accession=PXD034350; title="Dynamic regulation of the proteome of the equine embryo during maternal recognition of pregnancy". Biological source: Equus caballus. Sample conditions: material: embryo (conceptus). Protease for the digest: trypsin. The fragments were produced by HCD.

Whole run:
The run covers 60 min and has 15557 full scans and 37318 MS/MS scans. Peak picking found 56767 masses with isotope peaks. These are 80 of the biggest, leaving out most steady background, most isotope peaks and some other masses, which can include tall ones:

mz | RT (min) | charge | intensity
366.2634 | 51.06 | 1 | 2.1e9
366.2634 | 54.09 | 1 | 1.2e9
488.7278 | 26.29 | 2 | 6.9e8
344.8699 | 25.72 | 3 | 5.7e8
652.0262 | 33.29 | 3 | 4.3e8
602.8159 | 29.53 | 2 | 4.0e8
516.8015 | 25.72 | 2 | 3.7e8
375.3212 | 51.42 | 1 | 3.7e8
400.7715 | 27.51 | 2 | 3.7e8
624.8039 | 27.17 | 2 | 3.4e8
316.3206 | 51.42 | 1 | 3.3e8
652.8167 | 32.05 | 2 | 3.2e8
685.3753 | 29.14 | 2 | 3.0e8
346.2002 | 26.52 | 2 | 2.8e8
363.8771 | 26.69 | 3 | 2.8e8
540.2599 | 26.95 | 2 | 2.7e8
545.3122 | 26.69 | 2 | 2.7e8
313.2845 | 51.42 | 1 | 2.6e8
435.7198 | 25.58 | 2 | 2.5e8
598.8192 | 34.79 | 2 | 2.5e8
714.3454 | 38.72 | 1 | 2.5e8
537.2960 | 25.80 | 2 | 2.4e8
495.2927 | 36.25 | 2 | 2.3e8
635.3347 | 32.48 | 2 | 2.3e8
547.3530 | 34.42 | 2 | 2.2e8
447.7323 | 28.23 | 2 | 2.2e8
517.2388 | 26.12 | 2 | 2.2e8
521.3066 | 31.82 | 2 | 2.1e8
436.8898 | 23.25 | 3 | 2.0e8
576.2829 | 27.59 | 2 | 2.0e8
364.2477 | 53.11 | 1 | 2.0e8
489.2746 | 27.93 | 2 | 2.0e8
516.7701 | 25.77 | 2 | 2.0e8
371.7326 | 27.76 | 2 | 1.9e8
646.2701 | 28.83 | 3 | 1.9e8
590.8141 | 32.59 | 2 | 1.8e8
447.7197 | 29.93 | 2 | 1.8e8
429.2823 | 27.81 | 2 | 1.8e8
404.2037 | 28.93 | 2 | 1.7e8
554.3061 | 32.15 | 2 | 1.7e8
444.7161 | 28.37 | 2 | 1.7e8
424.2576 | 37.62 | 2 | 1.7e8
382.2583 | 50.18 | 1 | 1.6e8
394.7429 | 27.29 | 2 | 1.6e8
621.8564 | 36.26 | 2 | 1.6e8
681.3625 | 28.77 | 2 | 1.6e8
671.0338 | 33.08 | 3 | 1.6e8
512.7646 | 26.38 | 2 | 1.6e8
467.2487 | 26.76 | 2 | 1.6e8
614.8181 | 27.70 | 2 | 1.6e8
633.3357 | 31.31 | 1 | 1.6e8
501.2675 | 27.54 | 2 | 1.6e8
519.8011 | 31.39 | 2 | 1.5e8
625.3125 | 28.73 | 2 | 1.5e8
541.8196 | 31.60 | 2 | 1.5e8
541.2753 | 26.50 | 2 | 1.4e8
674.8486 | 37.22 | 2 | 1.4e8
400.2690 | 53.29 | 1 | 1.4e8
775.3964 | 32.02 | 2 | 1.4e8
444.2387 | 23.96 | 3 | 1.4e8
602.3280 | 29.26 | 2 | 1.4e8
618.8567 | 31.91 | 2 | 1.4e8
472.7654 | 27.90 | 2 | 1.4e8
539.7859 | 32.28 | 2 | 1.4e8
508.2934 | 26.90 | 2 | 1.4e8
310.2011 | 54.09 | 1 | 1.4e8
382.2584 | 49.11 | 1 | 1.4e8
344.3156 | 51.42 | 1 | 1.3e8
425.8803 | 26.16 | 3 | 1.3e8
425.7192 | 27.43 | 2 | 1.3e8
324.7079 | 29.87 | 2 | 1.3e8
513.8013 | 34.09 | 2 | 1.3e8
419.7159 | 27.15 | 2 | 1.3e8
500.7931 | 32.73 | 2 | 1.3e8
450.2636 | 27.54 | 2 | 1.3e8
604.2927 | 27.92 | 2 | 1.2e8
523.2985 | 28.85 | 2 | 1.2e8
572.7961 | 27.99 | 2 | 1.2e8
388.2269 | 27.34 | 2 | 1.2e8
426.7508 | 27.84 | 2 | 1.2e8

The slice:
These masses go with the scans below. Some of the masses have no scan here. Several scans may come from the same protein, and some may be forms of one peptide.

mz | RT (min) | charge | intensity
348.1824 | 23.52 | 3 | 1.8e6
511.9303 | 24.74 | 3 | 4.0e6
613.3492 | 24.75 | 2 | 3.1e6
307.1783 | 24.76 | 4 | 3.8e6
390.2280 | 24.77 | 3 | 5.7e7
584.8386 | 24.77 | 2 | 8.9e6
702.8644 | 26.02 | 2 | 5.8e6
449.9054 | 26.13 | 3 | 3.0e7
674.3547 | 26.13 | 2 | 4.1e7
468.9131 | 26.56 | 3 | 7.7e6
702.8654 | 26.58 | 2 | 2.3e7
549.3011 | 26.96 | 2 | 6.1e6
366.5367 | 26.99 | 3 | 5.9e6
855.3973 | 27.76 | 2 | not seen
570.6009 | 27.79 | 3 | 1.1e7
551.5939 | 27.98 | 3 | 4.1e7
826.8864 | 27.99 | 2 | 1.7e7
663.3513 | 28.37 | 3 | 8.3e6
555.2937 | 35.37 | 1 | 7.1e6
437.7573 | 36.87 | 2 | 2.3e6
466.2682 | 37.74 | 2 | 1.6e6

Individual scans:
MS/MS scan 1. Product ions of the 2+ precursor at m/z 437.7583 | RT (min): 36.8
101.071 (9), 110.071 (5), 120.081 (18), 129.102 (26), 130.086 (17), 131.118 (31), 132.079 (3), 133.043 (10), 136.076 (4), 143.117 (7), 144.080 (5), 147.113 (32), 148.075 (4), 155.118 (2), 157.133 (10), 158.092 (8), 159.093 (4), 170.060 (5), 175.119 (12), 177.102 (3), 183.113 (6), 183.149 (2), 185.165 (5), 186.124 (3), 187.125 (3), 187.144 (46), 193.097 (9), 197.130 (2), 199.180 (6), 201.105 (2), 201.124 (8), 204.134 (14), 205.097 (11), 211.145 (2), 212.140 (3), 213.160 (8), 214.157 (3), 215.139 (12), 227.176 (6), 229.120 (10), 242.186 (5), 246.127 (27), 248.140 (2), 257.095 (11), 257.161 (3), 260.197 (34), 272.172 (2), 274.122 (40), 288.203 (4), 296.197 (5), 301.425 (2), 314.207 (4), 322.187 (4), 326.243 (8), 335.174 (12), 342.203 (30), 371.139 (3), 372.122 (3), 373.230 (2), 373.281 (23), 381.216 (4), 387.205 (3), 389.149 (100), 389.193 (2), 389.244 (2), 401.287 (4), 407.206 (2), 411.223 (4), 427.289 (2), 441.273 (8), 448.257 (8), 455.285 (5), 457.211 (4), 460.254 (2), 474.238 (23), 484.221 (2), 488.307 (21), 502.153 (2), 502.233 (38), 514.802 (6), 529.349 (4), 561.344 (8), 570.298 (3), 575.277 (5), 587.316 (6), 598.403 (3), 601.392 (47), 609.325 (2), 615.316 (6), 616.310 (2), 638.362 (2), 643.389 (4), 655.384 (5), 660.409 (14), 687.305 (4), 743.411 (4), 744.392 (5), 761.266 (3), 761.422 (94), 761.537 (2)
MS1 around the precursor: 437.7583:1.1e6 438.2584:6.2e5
ID: IC[+57.0215]LDILK, probability 0.98
Source protein: Ubiquitin conjugating enzyme E2 N (LOC102150222, F6ZNY8)
Identified fragments: {"129.102": "y(1)-H2O", "130.086": "y(1)-NH3", "133.043": "Imm-C(cam)", "147.113": "y(1)", "242.186": "y(2)-H2O", "246.127": "a(2)", "260.197": "y(2)", "274.122": "b(2)", "342.203": "internal LDI", "373.281": "y(3)", "381.216": "y(6)++", "387.205": "b(3)", "389.149": "internal C[+57.0215]LD", "455.285": "internal LDIL", "474.238": "a(4)", "484.221": "b(4)-H2O", "488.307": "y(4)", "502.233": "b(4)", "601.392": "y(5)", "615.316": "b(5)", "743.411": "y(6)-H2O", "744.392": "y(6)-NH3", "761.422": "y(6)"}

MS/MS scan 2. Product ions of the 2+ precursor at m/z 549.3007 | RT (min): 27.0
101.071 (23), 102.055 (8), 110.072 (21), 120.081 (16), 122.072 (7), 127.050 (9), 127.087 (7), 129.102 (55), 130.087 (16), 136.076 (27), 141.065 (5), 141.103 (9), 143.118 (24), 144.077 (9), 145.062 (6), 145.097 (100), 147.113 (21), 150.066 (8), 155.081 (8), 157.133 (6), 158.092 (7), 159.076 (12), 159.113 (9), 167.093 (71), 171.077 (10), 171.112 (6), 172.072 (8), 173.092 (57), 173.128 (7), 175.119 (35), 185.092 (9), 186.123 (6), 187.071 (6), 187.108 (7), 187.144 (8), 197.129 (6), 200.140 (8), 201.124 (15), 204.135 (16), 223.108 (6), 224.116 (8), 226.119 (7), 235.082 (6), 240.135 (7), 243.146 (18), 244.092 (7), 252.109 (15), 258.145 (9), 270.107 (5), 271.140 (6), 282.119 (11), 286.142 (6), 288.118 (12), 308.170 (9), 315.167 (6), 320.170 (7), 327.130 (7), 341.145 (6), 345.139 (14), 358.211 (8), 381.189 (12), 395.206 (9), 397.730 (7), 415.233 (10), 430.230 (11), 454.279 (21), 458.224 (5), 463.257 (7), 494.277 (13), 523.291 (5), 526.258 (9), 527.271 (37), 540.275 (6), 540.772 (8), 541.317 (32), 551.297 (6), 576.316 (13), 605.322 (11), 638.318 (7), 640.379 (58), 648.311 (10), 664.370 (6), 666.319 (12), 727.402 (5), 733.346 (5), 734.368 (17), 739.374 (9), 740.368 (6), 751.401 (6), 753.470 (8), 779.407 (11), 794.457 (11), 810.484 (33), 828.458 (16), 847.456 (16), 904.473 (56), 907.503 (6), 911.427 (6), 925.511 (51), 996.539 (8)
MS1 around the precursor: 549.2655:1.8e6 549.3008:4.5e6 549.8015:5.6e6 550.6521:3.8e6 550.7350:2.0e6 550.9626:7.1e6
ID: TADGIVSH[+57.0215]LK, probability 0.75
Source protein: Protein disulfide-isomerase (PDIA3, A0A9L0SBW6), if the peptide is right
Identified fragments: {"110.072": "Imm-H", "129.102": "y(1)-H2O", "130.087": "y(1)-NH3", "145.097": "a(2)", "147.113": "y(1)", "155.081": "b(2)-H2O", "173.092": "b(2)", "244.092": "internal ADG", "270.107": "b(3)-H2O", "286.142": "internal DGI", "288.118": "b(3)", "327.130": "b(4)-H2O", "345.139": "b(4)", "381.189": "internal VSH[+57.0215]", "395.206": "internal SH[+57.0215]L", "430.230": "a(5)", "454.279": "y(3)", "458.224": "b(5)", "463.257": "y(8)++", "523.291": "y(4)-H2O", "541.317": "y(4)", "640.379": "y(5)", "753.470": "y(6)", "810.484": "y(7)", "907.503": "y(8)-H2O", "925.511": "y(8)", "996.539": "y(9)"}

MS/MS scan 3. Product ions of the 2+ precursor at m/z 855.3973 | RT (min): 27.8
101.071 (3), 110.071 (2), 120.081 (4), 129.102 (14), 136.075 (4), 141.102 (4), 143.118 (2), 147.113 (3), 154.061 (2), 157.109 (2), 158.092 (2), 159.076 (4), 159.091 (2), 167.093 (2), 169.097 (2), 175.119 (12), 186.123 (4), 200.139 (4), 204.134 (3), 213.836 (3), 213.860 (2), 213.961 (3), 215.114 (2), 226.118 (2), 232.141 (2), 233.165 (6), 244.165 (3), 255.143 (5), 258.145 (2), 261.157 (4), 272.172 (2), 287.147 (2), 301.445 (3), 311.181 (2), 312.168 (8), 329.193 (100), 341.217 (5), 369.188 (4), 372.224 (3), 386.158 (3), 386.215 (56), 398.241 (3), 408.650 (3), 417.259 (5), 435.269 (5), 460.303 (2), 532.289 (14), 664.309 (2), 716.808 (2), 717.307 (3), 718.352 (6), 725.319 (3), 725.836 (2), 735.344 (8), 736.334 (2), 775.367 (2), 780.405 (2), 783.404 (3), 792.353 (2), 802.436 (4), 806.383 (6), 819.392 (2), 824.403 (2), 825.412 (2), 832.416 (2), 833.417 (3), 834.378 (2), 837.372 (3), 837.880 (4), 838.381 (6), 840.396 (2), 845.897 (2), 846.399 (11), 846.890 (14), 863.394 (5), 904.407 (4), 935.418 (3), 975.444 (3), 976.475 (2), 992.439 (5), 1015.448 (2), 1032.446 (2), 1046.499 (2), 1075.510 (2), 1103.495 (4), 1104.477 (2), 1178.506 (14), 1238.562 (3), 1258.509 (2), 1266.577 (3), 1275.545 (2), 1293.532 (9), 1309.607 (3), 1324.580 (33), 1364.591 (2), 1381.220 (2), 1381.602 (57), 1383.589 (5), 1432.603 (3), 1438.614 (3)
ID: unidentified

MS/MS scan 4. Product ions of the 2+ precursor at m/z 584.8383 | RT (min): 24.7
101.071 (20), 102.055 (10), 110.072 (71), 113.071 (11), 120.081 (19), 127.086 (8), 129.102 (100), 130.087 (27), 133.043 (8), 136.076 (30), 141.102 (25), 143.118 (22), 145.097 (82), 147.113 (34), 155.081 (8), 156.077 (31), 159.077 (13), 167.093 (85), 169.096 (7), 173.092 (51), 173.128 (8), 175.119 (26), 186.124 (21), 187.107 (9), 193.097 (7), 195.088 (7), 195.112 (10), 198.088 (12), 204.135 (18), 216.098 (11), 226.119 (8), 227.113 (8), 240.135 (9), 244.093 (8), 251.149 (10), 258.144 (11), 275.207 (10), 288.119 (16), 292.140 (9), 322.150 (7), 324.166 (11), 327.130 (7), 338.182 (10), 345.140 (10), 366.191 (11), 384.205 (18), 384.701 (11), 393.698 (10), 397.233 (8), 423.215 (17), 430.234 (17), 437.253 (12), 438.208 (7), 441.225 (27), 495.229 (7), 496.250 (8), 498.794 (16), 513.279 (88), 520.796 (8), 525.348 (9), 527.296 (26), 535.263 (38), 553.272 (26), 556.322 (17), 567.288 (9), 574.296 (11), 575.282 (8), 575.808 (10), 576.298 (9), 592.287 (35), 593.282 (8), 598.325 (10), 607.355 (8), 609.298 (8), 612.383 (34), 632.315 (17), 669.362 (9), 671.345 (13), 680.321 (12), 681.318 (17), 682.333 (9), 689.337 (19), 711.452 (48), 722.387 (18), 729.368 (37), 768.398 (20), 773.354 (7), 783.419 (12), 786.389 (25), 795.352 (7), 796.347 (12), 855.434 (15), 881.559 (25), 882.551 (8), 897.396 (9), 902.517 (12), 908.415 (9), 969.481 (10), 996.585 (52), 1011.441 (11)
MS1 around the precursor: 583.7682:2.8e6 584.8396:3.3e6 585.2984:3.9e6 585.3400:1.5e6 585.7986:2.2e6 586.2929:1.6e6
ID: TADGIVSHLKK, probability 0.99
Source protein: Protein disulfide-isomerase (PDIA3, A0A9L0SBW6)
Identified fragments: {"110.072": "Imm-H", "129.102": "y(1)-H2O", "130.087": "y(1)-NH3", "145.097": "a(2)", "147.113": "y(1)", "155.081": "b(2)-H2O", "173.092": "b(2)", "244.093": "internal ADG", "275.207": "y(2)", "288.119": "b(3)", "324.166": "internal VSH", "327.130": "b(4)-H2O", "338.182": "internal SHL", "345.140": "b(4)", "437.253": "internal IVSH", "498.794": "y(9)++", "525.348": "y(4)", "612.383": "y(5)", "711.452": "y(6)", "881.559": "y(8)", "996.585": "y(9)"}

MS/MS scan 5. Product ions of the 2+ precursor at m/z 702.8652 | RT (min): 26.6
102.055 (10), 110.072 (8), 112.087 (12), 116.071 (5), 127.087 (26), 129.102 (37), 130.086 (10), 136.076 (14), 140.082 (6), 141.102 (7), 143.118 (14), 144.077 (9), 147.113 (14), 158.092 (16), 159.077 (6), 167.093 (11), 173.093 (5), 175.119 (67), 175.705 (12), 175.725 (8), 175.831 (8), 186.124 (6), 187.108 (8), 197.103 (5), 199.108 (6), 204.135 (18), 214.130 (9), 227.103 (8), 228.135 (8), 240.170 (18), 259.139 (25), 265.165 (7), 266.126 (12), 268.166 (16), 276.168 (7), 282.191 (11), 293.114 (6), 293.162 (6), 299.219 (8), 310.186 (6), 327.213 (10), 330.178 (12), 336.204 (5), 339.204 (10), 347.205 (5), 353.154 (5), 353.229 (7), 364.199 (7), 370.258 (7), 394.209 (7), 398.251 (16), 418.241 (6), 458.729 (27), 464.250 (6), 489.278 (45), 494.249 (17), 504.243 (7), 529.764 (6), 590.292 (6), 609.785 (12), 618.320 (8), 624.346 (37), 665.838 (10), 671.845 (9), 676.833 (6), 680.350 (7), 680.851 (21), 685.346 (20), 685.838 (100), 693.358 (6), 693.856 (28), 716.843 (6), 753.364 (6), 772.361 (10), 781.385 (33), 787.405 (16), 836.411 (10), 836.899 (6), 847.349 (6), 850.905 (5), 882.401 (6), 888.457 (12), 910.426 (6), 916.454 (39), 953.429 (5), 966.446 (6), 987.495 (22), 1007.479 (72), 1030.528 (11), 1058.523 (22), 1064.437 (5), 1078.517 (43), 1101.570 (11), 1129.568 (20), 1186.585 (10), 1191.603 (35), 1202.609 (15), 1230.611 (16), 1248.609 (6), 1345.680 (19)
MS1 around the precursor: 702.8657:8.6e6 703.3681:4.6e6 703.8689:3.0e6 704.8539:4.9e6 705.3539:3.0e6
ID: [+57.0215]-RLAPEYEAAATR, probability 0.90
Source protein: Protein disulfide-isomerase (PDIA3, A0A9L0SBW6)
Identified fragments: {"102.055": "Imm-E", "112.087": "Imm-R-NH3", "136.076": "Imm-Y", "158.092": "y(1)-NH3", "173.093": "internal AT", "175.119": "y(1)", "199.108": "internal PE-CO", "214.130": "b(1)", "227.103": "internal PE", "259.139": "y(2)-NH3", "276.168": "y(2)", "293.114": "internal EY", "299.219": "a(2)", "310.186": "b(2)-NH3", "327.213": "b(2)", "330.178": "y(3)-NH3", "347.205": "y(3)", "370.258": "a(3)", "394.209": "b(6)++", "398.251": "b(3)", "418.241": "y(4)", "458.729": "b(7)++", "489.278": "y(5)", "494.249": "b(8)++", "504.243": "y(9)++", "529.764": "b(9)++", "618.320": "y(6)", "624.346": "b(5)", "693.856": "p-H2O++", "781.385": "y(7)", "787.405": "b(6)", "888.457": "a(7)", "910.426": "y(8)", "916.454": "b(7)", "987.495": "b(8)", "1007.479": "y(9)", "1030.528": "a(9)", "1058.523": "b(9)", "1078.517": "y(10)", "1101.570": "a(10)", "1129.568": "b(10)", "1191.603": "y(11)", "1230.611": "b(11)"}

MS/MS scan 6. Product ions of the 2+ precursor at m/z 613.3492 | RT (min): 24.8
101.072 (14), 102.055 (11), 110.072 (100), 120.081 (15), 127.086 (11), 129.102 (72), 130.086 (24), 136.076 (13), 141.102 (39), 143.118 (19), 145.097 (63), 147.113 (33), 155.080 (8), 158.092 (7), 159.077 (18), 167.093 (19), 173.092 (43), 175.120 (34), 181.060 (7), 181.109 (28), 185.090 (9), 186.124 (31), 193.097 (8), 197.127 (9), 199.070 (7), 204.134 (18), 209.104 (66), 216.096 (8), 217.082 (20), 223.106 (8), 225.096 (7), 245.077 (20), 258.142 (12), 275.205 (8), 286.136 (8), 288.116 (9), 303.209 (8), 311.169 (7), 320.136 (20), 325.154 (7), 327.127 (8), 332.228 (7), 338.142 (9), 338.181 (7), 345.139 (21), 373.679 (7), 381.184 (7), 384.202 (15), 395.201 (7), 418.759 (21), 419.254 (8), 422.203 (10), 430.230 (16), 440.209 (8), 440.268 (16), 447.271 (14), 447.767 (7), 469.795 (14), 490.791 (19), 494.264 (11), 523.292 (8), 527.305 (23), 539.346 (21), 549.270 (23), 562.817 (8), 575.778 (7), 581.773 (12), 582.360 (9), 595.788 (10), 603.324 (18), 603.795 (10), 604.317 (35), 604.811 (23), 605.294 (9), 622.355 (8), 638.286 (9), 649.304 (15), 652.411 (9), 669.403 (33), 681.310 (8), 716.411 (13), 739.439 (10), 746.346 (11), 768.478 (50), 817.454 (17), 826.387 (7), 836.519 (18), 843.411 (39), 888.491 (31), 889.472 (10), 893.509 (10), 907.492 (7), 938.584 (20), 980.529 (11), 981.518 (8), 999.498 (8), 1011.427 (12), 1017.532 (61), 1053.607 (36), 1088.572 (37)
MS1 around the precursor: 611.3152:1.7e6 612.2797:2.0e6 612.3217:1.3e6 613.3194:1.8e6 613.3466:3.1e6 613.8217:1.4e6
Against scan 4, this peptide measures about 57.02 Da heavier. The peaks in common include scan 4's b(2), b(3), b(4), y(1) and y(2). Moved by the same mass, divided by the ion's charge: that scan's y(5) to 669.403, y(6) to 768.478, y(8) to 938.584, y(9) to 1053.607, y(9)++ to 527.305.
ID: TADGIVSH[+57.0215]LKK, probability 0.50; TADGIVSHLK[+57.0215]K, probability 0.20
Positional isomers that this scan does not fully resolve.
Source protein: Protein disulfide-isomerase (PDIA3, A0A9L0SBW6), if the peptide is right
Identified fragments, taking the likeliest candidate: {"110.072": "Imm-H", "129.102": "y(1)-H2O", "130.086": "y(1)-NH3", "145.097": "a(2)", "147.113": "y(1)", "155.080": "b(2)-H2O", "173.092": "b(2)", "275.205": "y(2)", "288.116": "b(3)", "327.127": "b(4)-H2O", "345.139": "b(4)", "395.201": "internal SH[+57.0215]L", "440.209": "b(5)-H2O", "469.795": "y(8)++", "527.305": "y(9)++", "562.817": "y(10)++", "669.403": "y(5)", "768.478": "y(6)", "938.584": "y(8)", "1053.607": "y(9)"}

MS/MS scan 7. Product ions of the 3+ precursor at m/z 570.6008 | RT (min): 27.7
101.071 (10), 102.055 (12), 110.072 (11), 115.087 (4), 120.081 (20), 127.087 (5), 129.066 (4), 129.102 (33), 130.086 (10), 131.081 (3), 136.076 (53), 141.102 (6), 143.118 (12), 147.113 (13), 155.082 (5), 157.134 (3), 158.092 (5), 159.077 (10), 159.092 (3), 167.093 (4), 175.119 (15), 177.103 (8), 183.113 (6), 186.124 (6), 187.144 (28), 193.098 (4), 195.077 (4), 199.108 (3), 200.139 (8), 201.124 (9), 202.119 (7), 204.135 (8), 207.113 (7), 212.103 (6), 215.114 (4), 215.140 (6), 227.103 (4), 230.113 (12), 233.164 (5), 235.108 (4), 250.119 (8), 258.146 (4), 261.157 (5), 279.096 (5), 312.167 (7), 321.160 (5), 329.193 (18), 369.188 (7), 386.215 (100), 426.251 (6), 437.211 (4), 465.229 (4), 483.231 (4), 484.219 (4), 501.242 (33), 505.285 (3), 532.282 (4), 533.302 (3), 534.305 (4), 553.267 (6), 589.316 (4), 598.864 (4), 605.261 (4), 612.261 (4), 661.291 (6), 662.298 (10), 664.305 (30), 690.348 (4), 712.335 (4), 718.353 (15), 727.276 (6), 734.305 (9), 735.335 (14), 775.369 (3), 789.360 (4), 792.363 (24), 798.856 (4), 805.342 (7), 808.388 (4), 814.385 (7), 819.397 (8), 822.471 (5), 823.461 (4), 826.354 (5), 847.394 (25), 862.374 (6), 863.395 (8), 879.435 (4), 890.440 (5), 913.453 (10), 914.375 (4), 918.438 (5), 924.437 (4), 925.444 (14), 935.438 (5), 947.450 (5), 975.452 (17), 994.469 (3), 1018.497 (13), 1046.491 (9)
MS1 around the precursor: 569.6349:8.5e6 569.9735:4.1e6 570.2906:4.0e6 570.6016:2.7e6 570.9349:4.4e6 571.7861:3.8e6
ID: IFRDGEEAGAYD[+57.0215]GPR, probability 0.25
Source protein: Protein disulfide-isomerase (PDIA3, A0A9L0SBW6), if the peptide is right
Identified fragments: {"102.055": "Imm-E", "120.081": "Imm-F", "136.076": "Imm-Y", "158.092": "y(1)-NH3", "175.119": "y(1)", "233.164": "a(2)", "261.157": "b(2)", "312.167": "y(3)-NH3", "329.193": "y(3)", "483.231": "y(4)-H2O", "484.219": "y(4)-NH3", "501.242": "y(4)", "532.282": "b(4)", "664.305": "y(5)", "718.353": "b(6)", "735.335": "y(6)", "792.363": "y(7)", "798.856": "y(14)++", "819.397": "a(7)", "847.394": "b(7)", "863.395": "y(8)", "890.440": "a(8)", "918.438": "b(8)", "975.452": "b(9)", "1018.497": "a(10)", "1046.491": "b(10)"}

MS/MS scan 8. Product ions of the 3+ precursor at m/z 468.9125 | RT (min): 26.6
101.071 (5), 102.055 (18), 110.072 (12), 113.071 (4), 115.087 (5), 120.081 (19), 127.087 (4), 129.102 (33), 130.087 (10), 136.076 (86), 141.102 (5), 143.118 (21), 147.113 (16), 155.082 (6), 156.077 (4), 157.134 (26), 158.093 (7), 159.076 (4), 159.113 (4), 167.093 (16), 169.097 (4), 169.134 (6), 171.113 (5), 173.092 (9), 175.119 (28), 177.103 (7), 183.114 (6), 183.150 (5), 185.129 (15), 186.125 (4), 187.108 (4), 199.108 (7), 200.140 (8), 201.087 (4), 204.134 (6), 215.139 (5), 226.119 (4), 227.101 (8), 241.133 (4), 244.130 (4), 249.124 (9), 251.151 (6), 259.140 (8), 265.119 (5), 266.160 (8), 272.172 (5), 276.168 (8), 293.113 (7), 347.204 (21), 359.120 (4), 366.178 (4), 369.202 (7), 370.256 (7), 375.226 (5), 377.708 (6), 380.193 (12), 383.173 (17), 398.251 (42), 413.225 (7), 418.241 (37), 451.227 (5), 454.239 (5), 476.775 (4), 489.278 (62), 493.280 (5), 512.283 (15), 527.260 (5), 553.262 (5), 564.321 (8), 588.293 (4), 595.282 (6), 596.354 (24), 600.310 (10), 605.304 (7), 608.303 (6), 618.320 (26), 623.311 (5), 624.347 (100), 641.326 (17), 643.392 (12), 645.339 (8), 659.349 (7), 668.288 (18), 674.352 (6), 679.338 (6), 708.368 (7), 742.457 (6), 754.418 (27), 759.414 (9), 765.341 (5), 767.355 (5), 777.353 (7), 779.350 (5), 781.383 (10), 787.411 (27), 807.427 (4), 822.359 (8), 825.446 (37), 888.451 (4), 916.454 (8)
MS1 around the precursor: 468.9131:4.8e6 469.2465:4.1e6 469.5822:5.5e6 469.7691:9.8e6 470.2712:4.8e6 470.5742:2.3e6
Same neutral mass as scan 5, at another charge and at about the same time. Recurring here: that scan's b(7), y(1), y(2), y(3), y(4), y(5), y(6) and y(7).
ID: [+57.0215]-RLAPEYEAAATR, probability 0.65
Source protein: Protein disulfide-isomerase (PDIA3, A0A9L0SBW6), if the peptide is right
Identified fragments: {"102.055": "Imm-E", "136.076": "Imm-Y", "158.093": "y(1)-NH3", "175.119": "y(1)", "226.119": "internal AAT-H2O", "244.130": "internal AAT", "259.140": "y(2)-NH3", "276.168": "y(2)", "347.204": "y(3)", "370.256": "a(3)", "398.251": "b(3)", "418.241": "y(4)", "489.278": "y(5)", "596.354": "a(5)", "600.310": "y(6)-H2O", "618.320": "y(6)", "624.347": "b(5)", "759.414": "a(6)", "781.383": "y(7)", "787.411": "b(6)", "916.454": "b(7)"}

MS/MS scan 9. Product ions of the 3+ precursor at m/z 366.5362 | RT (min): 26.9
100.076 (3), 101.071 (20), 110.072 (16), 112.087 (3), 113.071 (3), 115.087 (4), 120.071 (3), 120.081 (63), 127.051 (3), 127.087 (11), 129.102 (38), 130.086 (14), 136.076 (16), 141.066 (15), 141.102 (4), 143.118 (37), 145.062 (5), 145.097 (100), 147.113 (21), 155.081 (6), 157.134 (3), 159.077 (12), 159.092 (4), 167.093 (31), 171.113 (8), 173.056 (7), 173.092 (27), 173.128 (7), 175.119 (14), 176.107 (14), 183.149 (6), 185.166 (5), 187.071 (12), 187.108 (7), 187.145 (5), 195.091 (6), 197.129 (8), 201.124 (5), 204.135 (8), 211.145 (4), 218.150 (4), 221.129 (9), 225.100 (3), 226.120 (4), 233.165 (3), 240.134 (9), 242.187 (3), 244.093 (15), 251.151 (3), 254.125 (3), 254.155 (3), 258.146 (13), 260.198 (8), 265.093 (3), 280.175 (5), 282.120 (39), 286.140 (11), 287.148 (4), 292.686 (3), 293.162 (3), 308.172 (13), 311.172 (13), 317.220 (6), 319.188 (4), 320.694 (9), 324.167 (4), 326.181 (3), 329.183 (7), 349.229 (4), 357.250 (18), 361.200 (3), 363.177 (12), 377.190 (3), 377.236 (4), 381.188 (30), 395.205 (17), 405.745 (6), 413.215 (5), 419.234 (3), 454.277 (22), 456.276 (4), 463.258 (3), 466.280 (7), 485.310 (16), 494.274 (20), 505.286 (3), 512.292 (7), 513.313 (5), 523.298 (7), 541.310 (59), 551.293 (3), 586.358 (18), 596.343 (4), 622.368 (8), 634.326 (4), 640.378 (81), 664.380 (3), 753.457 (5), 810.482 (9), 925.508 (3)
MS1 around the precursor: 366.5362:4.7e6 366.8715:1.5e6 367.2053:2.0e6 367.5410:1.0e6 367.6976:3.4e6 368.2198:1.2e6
Compared with scan 4, this peptide measures about 71.08 Da lighter. The peaks in common include that scan's b(2) and y(1). Shifted by that mass: scan 4's y(4) to 454.277 (y(3) here), y(5) to 541.310 (y(4) here), y(6) to 640.378 (y(5) here), y(8) to 810.482 (y(7) here), y(9) to 925.508 (y(8) here).
ID: TADGIVSH[+57.0215]LK, probability 0.75
Source protein: Protein disulfide-isomerase (PDIA3, A0A9L0SBW6), if the peptide is right
Identified fragments: {"110.072": "Imm-H", "129.102": "y(1)-H2O", "130.086": "y(1)-NH3", "145.097": "a(2)", "147.113": "y(1)", "155.081": "b(2)-H2O", "173.092": "b(2)", "242.187": "y(2)-H2O", "244.093": "internal ADG", "260.198": "y(2)", "286.140": "internal DGI", "320.694": "y(5)++", "363.177": "internal VSH[+57.0215]-H2O", "377.190": "internal SH[+57.0215]L-H2O", "377.236": "y(6)++", "381.188": "internal VSH[+57.0215]", "395.205": "internal SH[+57.0215]L", "405.745": "y(7)++", "454.277": "y(3)", "463.258": "y(8)++", "494.274": "internal IVSH[+57.0215]", "523.298": "y(4)-H2O", "541.310": "y(4)", "622.368": "y(5)-H2O", "640.378": "y(5)", "753.457": "y(6)", "810.482": "y(7)", "925.508": "y(8)"}

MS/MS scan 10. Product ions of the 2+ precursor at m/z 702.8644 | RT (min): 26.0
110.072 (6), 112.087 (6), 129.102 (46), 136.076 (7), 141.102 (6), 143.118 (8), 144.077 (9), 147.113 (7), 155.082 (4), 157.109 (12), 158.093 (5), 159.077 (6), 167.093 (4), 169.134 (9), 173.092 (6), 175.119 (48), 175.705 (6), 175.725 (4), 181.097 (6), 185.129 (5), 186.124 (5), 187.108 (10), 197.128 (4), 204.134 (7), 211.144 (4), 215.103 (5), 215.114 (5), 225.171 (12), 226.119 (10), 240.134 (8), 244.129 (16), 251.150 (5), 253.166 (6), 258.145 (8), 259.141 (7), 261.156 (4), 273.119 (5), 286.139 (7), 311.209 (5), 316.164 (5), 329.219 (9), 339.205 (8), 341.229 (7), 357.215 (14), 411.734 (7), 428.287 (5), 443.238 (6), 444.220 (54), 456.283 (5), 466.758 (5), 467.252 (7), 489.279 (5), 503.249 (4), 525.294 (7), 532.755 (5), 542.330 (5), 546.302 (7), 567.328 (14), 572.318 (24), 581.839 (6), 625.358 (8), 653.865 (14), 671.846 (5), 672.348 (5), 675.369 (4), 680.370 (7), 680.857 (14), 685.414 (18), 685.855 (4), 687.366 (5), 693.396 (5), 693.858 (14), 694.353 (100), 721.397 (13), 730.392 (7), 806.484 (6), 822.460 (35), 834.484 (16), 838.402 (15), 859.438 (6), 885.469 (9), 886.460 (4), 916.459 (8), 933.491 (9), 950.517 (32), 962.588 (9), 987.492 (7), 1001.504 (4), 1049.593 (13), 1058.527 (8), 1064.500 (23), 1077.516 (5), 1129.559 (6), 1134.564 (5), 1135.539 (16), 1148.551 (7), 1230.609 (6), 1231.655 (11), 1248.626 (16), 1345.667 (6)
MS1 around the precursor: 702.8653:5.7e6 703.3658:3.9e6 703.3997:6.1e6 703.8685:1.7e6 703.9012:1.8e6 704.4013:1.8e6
Same precursor as scan 5. A modification may sit on another residue here, which would move the fragments between the two sites. The peaks in common include that scan's b(7), b(8), b(9), b(10), b(11), y(1) and y(5).
ID: RLAPEYE[+57.0215]AAATR, probability 0.75
Source protein: Protein disulfide-isomerase (PDIA3, A0A9L0SBW6), if the peptide is right
Identified fragments: {"112.087": "Imm-R-NH3", "136.076": "Imm-Y", "157.109": "y(1)-H2O", "158.093": "y(1)-NH3", "175.119": "y(1)", "226.119": "internal AAT-H2O", "244.129": "internal AAT", "253.166": "b(2)-NH3", "259.141": "y(2)-NH3", "341.229": "b(3)", "489.279": "y(5)", "532.755": "y(9)++", "567.328": "b(5)", "693.858": "p-H2O++", "694.353": "p-NH3++", "730.392": "b(6)", "838.402": "y(7)", "916.459": "b(7)", "987.492": "b(8)", "1058.527": "b(9)", "1064.500": "y(9)", "1129.559": "b(10)", "1135.539": "y(10)", "1230.609": "b(11)", "1248.626": "y(11)"}

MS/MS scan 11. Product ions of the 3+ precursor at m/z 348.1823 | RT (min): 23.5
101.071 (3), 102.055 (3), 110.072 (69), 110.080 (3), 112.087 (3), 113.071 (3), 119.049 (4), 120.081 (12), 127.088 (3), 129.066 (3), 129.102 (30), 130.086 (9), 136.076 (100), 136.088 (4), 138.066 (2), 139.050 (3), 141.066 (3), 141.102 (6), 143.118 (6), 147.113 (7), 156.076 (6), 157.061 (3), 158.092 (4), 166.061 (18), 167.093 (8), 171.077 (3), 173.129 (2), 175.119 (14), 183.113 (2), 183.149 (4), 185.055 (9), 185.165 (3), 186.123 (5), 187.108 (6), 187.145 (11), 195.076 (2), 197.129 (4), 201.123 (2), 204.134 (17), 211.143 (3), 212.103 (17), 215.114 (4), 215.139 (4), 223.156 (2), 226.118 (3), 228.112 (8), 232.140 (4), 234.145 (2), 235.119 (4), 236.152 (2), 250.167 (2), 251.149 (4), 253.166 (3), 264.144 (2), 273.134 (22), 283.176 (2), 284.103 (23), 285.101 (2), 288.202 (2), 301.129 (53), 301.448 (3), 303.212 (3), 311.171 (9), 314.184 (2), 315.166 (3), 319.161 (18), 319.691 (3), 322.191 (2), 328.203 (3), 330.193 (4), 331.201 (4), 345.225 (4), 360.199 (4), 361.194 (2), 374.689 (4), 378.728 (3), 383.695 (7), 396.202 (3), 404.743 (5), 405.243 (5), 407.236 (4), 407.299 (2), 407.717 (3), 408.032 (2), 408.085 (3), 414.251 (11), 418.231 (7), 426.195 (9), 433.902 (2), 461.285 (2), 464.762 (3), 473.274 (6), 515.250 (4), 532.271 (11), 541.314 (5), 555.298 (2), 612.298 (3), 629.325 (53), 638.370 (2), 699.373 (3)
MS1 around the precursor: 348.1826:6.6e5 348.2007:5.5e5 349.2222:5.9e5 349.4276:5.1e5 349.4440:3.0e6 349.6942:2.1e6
ID: IYHPNVD[+57.0215]K, probability 0.65; IYHPNVDK[+57.0215], probability 0.10
Positional isomers that this scan does not fully resolve.
Source protein: Ubiquitin conjugating enzyme E2 N (LOC102150222, F6ZNY8), if the peptide is right
Identified fragments, taking the likeliest candidate: {"110.072": "Imm-H", "129.102": "y(1)-H2O", "130.086": "y(1)-NH3", "136.076": "Imm-Y", "147.113": "y(1)", "311.171": "internal PNV", "315.166": "y(5)++", "319.161": "y(2)", "374.689": "y(6)-H2O++", "383.695": "y(6)++", "396.202": "b(3)-H2O", "418.231": "y(3)", "515.250": "y(4)-NH3", "532.271": "y(4)", "612.298": "y(5)-NH3", "629.325": "y(5)"}

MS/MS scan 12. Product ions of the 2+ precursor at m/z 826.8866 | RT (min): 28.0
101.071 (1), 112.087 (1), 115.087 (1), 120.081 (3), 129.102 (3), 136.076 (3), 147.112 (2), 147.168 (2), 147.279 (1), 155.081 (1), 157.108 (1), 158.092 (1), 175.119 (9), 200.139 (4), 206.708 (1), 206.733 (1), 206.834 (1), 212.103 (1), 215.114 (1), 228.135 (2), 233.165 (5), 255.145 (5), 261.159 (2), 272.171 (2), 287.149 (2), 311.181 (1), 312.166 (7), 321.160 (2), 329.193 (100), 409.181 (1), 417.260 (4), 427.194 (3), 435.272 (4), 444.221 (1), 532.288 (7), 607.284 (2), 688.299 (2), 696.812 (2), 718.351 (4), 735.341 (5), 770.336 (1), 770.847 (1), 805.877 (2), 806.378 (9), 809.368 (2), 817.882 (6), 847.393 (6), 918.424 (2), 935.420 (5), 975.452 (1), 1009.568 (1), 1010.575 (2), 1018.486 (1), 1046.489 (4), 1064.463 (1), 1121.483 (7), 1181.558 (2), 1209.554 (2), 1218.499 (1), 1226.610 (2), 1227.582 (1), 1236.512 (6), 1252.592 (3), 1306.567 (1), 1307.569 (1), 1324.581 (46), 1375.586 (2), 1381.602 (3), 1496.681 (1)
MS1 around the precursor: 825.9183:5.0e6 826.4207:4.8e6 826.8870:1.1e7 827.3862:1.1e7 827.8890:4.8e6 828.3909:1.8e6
ID: IFRDGEEAGAYDGPR, probability 0.99
Source protein: Protein disulfide-isomerase (PDIA3, A0A9L0SBW6)
Identified fragments: {"112.087": "Imm-R-NH3", "120.081": "Imm-F", "136.076": "Imm-Y", "155.081": "internal GP", "157.108": "y(1)-H2O", "158.092": "y(1)-NH3", "175.119": "y(1)", "233.165": "a(2)", "255.145": "y(2)-NH3", "261.159": "b(2)", "272.171": "y(2)", "311.181": "y(3)-H2O", "312.166": "y(3)-NH3", "329.193": "y(3)", "417.260": "b(3)", "427.194": "y(4)-NH3", "444.221": "y(4)", "532.288": "b(4)", "607.284": "y(5)", "688.299": "y(13)-NH3++", "696.812": "y(13)++", "718.351": "b(6)", "735.341": "y(7)", "806.378": "y(8)", "817.882": "p-H2O++", "847.393": "b(7)", "918.424": "b(8)", "935.420": "y(9)", "975.452": "b(9)", "1046.489": "b(10)", "1064.463": "y(10)", "1121.483": "y(11)", "1181.558": "a(11)", "1209.554": "b(11)", "1218.499": "y(12)-H2O", "1236.512": "y(12)", "1306.567": "b(12)-H2O", "1307.569": "b(12)-H2O isotope", "1324.581": "b(12)", "1375.586": "y(13)-NH3", "1381.602": "b(13)"}

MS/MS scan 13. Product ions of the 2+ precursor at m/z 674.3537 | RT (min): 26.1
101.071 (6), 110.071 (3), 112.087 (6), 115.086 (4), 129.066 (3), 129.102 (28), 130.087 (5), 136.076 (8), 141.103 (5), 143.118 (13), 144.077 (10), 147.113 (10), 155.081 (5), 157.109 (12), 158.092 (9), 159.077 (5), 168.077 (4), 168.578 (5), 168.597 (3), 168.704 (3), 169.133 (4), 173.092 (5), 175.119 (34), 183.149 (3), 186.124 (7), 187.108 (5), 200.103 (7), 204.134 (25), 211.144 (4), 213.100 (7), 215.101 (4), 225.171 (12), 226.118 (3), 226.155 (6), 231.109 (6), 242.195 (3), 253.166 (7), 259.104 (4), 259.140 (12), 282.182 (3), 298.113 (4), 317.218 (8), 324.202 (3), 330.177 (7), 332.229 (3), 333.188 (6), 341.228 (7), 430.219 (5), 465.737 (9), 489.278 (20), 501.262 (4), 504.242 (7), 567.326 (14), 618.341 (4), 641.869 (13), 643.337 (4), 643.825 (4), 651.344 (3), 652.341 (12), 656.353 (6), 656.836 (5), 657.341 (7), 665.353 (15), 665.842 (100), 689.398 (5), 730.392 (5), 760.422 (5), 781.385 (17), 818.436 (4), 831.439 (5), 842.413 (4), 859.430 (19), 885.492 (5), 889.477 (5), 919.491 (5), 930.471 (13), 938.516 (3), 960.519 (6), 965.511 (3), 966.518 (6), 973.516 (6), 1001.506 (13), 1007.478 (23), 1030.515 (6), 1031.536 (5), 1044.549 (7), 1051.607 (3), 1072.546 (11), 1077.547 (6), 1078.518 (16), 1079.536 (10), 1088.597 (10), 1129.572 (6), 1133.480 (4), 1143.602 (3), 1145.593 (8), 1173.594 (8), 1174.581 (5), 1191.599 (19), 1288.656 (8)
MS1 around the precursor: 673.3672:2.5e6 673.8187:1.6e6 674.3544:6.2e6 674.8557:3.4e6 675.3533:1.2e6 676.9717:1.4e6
Against scan 5, this peptide measures about 57.02 Da lighter. Shared peaks include scan 5's y(1), y(5), y(7), y(9), y(9)++, y(10) and y(11). Moved by the same mass, divided by the ion's charge: scan 5's b(3) to 341.228, b(5) to 567.326, b(6) to 730.392, b(7) to 859.430, b(7)++ to 430.219.
ID: RLAPEYEAAATR, probability 0.99
Source protein: Protein disulfide-isomerase (PDIA3, A0A9L0SBW6)
Identified fragments: {"112.087": "Imm-R-NH3", "136.076": "Imm-Y", "155.081": "internal AT-H2O", "157.109": "y(1)-H2O", "158.092": "y(1)-NH3", "173.092": "internal AT", "175.119": "y(1)", "242.195": "a(2)", "253.166": "b(2)-NH3", "259.140": "y(2)-NH3", "282.182": "internal LAP", "324.202": "b(3)-NH3", "330.177": "y(3)-NH3", "341.228": "b(3)", "430.219": "b(7)++", "465.737": "b(8)++", "489.278": "y(5)", "501.262": "b(9)++", "504.242": "y(9)++", "567.326": "b(5)", "665.353": "p-H2O++", "665.842": "p-NH3++", "730.392": "b(6)", "781.385": "y(7)", "831.439": "a(7)", "842.413": "b(7)-NH3", "859.430": "b(7)", "930.471": "b(8)", "973.516": "a(9)", "1001.506": "b(9)", "1007.478": "y(9)", "1044.549": "a(10)", "1072.546": "b(10)", "1078.518": "y(10)", "1145.593": "a(11)", "1173.594": "b(11)", "1174.581": "y(11)-NH3", "1191.599": "y(11)"}
Probably mixed in: AGAAGTTEATTQLR [z=2] - b(2) 129.066, b(3) 200.103, y(6) 689.398, y(7) 818.436, y(8) 919.491

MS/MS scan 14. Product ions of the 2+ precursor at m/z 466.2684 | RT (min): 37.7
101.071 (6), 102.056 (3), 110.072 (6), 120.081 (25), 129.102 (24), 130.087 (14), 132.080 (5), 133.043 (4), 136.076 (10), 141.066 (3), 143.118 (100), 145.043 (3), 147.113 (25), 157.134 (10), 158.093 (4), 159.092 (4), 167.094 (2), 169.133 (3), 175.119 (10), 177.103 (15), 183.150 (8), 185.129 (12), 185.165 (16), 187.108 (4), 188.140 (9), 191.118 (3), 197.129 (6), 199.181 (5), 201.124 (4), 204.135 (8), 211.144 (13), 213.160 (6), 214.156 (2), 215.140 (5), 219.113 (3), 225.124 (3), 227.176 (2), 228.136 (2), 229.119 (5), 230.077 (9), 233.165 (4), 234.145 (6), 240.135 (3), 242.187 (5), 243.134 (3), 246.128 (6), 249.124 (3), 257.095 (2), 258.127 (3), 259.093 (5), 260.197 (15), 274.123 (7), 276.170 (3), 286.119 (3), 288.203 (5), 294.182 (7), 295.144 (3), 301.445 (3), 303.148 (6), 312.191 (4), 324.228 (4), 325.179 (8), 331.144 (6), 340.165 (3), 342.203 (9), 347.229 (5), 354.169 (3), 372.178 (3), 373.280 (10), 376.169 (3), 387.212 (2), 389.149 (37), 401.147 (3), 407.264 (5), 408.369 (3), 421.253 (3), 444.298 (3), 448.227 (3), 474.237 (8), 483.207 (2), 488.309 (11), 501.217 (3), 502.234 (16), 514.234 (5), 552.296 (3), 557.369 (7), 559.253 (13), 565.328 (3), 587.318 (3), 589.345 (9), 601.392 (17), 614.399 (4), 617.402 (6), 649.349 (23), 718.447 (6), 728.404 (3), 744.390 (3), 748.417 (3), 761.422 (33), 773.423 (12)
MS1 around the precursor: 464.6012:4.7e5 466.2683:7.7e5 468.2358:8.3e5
Against scan 1, this peptide measures about 57.02 Da heavier. The peaks in common include that scan's y(1), y(2), y(3), y(4), y(5) and y(6). Moved by the same mass: that scan's b(2) to 331.144, b(4) to 559.253.
ID: [+57.0215]-IC[+57.0215]LDILK, probability 0.90
Source protein: Ubiquitin conjugating enzyme E2 N (LOC102150222, F6ZNY8)
Identified fragments: {"129.102": "y(1)-H2O", "130.087": "y(1)-NH3", "133.043": "Imm-C(cam)", "143.118": "a(1)", "147.113": "y(1)", "242.187": "y(2)-H2O", "260.197": "y(2)", "303.148": "a(2)", "331.144": "b(2)", "342.203": "internal LDI", "373.280": "y(3)", "389.149": "internal C[+57.0215]LD", "488.309": "y(4)", "502.234": "internal C[+57.0215]LDI", "559.253": "b(4)", "601.392": "y(5)", "744.390": "y(6)-NH3", "761.422": "y(6)"}

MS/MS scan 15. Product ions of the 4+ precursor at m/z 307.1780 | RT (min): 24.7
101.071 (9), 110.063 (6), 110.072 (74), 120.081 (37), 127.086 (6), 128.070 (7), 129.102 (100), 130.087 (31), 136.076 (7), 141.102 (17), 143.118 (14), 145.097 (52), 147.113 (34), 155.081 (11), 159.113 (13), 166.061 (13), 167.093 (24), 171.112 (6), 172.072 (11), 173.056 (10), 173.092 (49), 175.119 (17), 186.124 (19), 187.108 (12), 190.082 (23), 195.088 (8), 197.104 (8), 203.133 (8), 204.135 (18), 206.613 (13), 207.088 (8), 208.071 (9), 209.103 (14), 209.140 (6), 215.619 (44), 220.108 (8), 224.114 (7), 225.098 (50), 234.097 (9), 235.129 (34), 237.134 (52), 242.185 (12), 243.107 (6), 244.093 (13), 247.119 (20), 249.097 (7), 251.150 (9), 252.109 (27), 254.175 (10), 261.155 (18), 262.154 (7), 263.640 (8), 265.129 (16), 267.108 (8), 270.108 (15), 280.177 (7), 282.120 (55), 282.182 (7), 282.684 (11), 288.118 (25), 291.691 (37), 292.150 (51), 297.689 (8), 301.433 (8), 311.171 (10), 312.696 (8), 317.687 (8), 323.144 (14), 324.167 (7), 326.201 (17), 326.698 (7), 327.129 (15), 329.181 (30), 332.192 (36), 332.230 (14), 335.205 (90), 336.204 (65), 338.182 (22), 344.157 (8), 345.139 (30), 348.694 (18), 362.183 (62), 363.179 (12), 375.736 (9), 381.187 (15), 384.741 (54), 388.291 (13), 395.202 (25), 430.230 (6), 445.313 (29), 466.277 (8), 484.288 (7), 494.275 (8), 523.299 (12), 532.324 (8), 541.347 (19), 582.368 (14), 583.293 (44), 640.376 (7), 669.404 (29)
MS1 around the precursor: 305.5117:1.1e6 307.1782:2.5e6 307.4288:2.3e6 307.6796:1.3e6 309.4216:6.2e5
Compared with scan 4, this peptide measures about 57.02 Da heavier. The peaks in common include scan 4's b(2), b(3), b(4) and y(1). Shifted by that mass: that scan's y(2) to 332.230, y(4) to 582.368, y(5) to 669.404.
ID: TADGIVSHLK[+57.0215]K, probability 0.55; TADGIVSH[+57.0215]LKK, probability 0.15; TADGIVSHLKK[+57.0215], probability 0.05
Positional isomers that this scan does not fully resolve.
Source protein: Protein disulfide-isomerase (PDIA3, A0A9L0SBW6), if the peptide is right
Identified fragments, taking the likeliest candidate: {"110.072": "Imm-H", "129.102": "y(1)-H2O", "130.087": "y(1)-NH3", "145.097": "a(2)", "147.113": "y(1)", "155.081": "b(2)-H2O", "173.092": "b(2)", "244.093": "internal ADG", "270.108": "b(3)-H2O", "288.118": "b(3)", "291.691": "y(4)++", "324.167": "internal VSH", "326.201": "y(5)-H2O++", "326.698": "y(5)-NH3++", "327.129": "b(4)-H2O", "332.230": "y(2)", "335.205": "y(5)++", "338.182": "internal SHL", "345.139": "b(4)", "375.736": "y(6)-H2O++", "384.741": "y(6)++", "445.313": "y(3)", "523.299": "internal SHLK[+57.0215]", "582.368": "y(4)", "669.404": "y(5)"}

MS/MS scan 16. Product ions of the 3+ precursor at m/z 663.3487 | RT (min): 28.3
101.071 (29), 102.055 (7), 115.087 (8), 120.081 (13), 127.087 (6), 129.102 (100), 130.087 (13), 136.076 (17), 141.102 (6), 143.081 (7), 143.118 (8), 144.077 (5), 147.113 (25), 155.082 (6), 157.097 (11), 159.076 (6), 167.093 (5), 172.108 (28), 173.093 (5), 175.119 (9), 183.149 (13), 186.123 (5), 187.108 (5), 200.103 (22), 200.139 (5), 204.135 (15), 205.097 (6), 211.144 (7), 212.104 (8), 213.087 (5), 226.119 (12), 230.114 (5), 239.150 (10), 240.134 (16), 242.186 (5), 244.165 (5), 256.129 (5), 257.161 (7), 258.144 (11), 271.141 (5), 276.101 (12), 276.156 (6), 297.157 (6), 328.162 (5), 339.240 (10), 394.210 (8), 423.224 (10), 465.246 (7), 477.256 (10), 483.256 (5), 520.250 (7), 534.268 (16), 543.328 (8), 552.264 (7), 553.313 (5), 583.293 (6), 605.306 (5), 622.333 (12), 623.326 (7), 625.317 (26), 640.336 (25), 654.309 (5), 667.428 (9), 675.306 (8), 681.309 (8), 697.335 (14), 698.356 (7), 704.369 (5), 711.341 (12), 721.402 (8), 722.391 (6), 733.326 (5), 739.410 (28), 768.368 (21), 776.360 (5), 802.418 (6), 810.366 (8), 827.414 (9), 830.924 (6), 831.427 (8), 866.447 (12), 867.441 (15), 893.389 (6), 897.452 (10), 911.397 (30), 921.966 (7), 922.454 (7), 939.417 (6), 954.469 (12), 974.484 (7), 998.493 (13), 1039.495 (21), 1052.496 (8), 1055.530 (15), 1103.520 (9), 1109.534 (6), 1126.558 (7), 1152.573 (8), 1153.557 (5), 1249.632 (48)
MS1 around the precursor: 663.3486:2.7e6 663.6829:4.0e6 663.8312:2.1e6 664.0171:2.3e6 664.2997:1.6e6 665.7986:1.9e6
ID: KQAGPASVPLKTEEEFEK, probability 0.99
Source protein: Protein disulfide-isomerase (PDIA3, A0A9L0SBW6)
Identified fragments: {"101.071": "Imm-Q", "102.055": "Imm-E", "120.081": "b(2)-H2O++", "129.102": "y(1)-H2O", "130.087": "y(1)-NH3", "147.113": "y(1)", "226.119": "internal AGP", "239.150": "b(2)-H2O", "240.134": "b(2)-NH3", "256.129": "internal PAS", "257.161": "b(2)", "258.144": "y(2)-H2O", "276.156": "y(2)", "297.157": "internal AGPA", "339.240": "internal PLK", "423.224": "y(3)", "465.246": "b(5)-NH3", "520.250": "y(8)++", "552.264": "y(4)", "553.313": "b(6)", "622.333": "b(7)-H2O", "625.317": "y(10)++", "640.336": "b(7)", "681.309": "y(5)", "721.402": "b(8)-H2O", "722.391": "b(8)-NH3", "739.410": "b(8)", "802.418": "y(14)++", "830.924": "y(15)++", "831.427": "y(15)++ isotope", "866.447": "y(16)++", "893.389": "y(7)-H2O", "911.397": "y(7)", "921.966": "y(17)-NH3++", "1039.495": "y(8)", "1152.573": "y(9)", "1249.632": "y(10)"}

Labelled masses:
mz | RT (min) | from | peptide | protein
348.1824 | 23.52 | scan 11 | IYHPNVD[+57.0215]K (uncertain) | Ubiquitin conjugating enzyme E2 N (F6ZNY8), if the peptide is right
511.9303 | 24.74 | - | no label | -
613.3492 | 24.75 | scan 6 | TADGIVSH[+57.0215]LKK (uncertain) | PDIA3, if the peptide is right
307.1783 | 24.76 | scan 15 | TADGIVSHLK[+57.0215]K (uncertain) | PDIA3, if the peptide is right
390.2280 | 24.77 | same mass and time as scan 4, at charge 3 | TADGIVSHLKK | PDIA3
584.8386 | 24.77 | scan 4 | TADGIVSHLKK | PDIA3
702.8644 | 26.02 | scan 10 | RLAPEYE[+57.0215]AAATR (uncertain) | PDIA3, if the peptide is right
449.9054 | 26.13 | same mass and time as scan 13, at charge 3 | RLAPEYEAAATR | PDIA3
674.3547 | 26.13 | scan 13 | RLAPEYEAAATR | PDIA3
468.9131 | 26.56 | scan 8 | [+57.0215]-RLAPEYEAAATR (uncertain) | PDIA3, if the peptide is right
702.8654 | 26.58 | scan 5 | [+57.0215]-RLAPEYEAAATR | PDIA3
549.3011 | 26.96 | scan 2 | TADGIVSH[+57.0215]LK (uncertain) | PDIA3, if the peptide is right
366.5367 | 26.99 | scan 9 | TADGIVSH[+57.0215]LK (uncertain) | PDIA3, if the peptide is right
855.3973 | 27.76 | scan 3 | no label | -
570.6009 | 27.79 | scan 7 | IFRDGEEAGAYD[+57.0215]GPR (only a guess) | PDIA3, if the peptide is right
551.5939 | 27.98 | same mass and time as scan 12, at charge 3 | IFRDGEEAGAYDGPR | PDIA3
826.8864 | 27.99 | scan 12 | IFRDGEEAGAYDGPR | PDIA3
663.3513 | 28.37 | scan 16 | KQAGPASVPLKTEEEFEK | PDIA3
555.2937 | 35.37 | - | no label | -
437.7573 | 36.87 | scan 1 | IC[+57.0215]LDILK | Ubiquitin conjugating enzyme E2 N (F6ZNY8)
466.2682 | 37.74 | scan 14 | [+57.0215]-IC[+57.0215]LDILK | Ubiquitin conjugating enzyme E2 N (F6ZNY8)

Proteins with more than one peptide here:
- Scans 4, 5, 12, 13 and 16: 4 peptides of Protein disulfide-isomerase (PDIA3, A0A9L0SBW6). These scans cover residues 62-73 and 105-147 of its 512 residues. Scans 2, 6, 7, 8, 9, 10 and 15 may belong here too.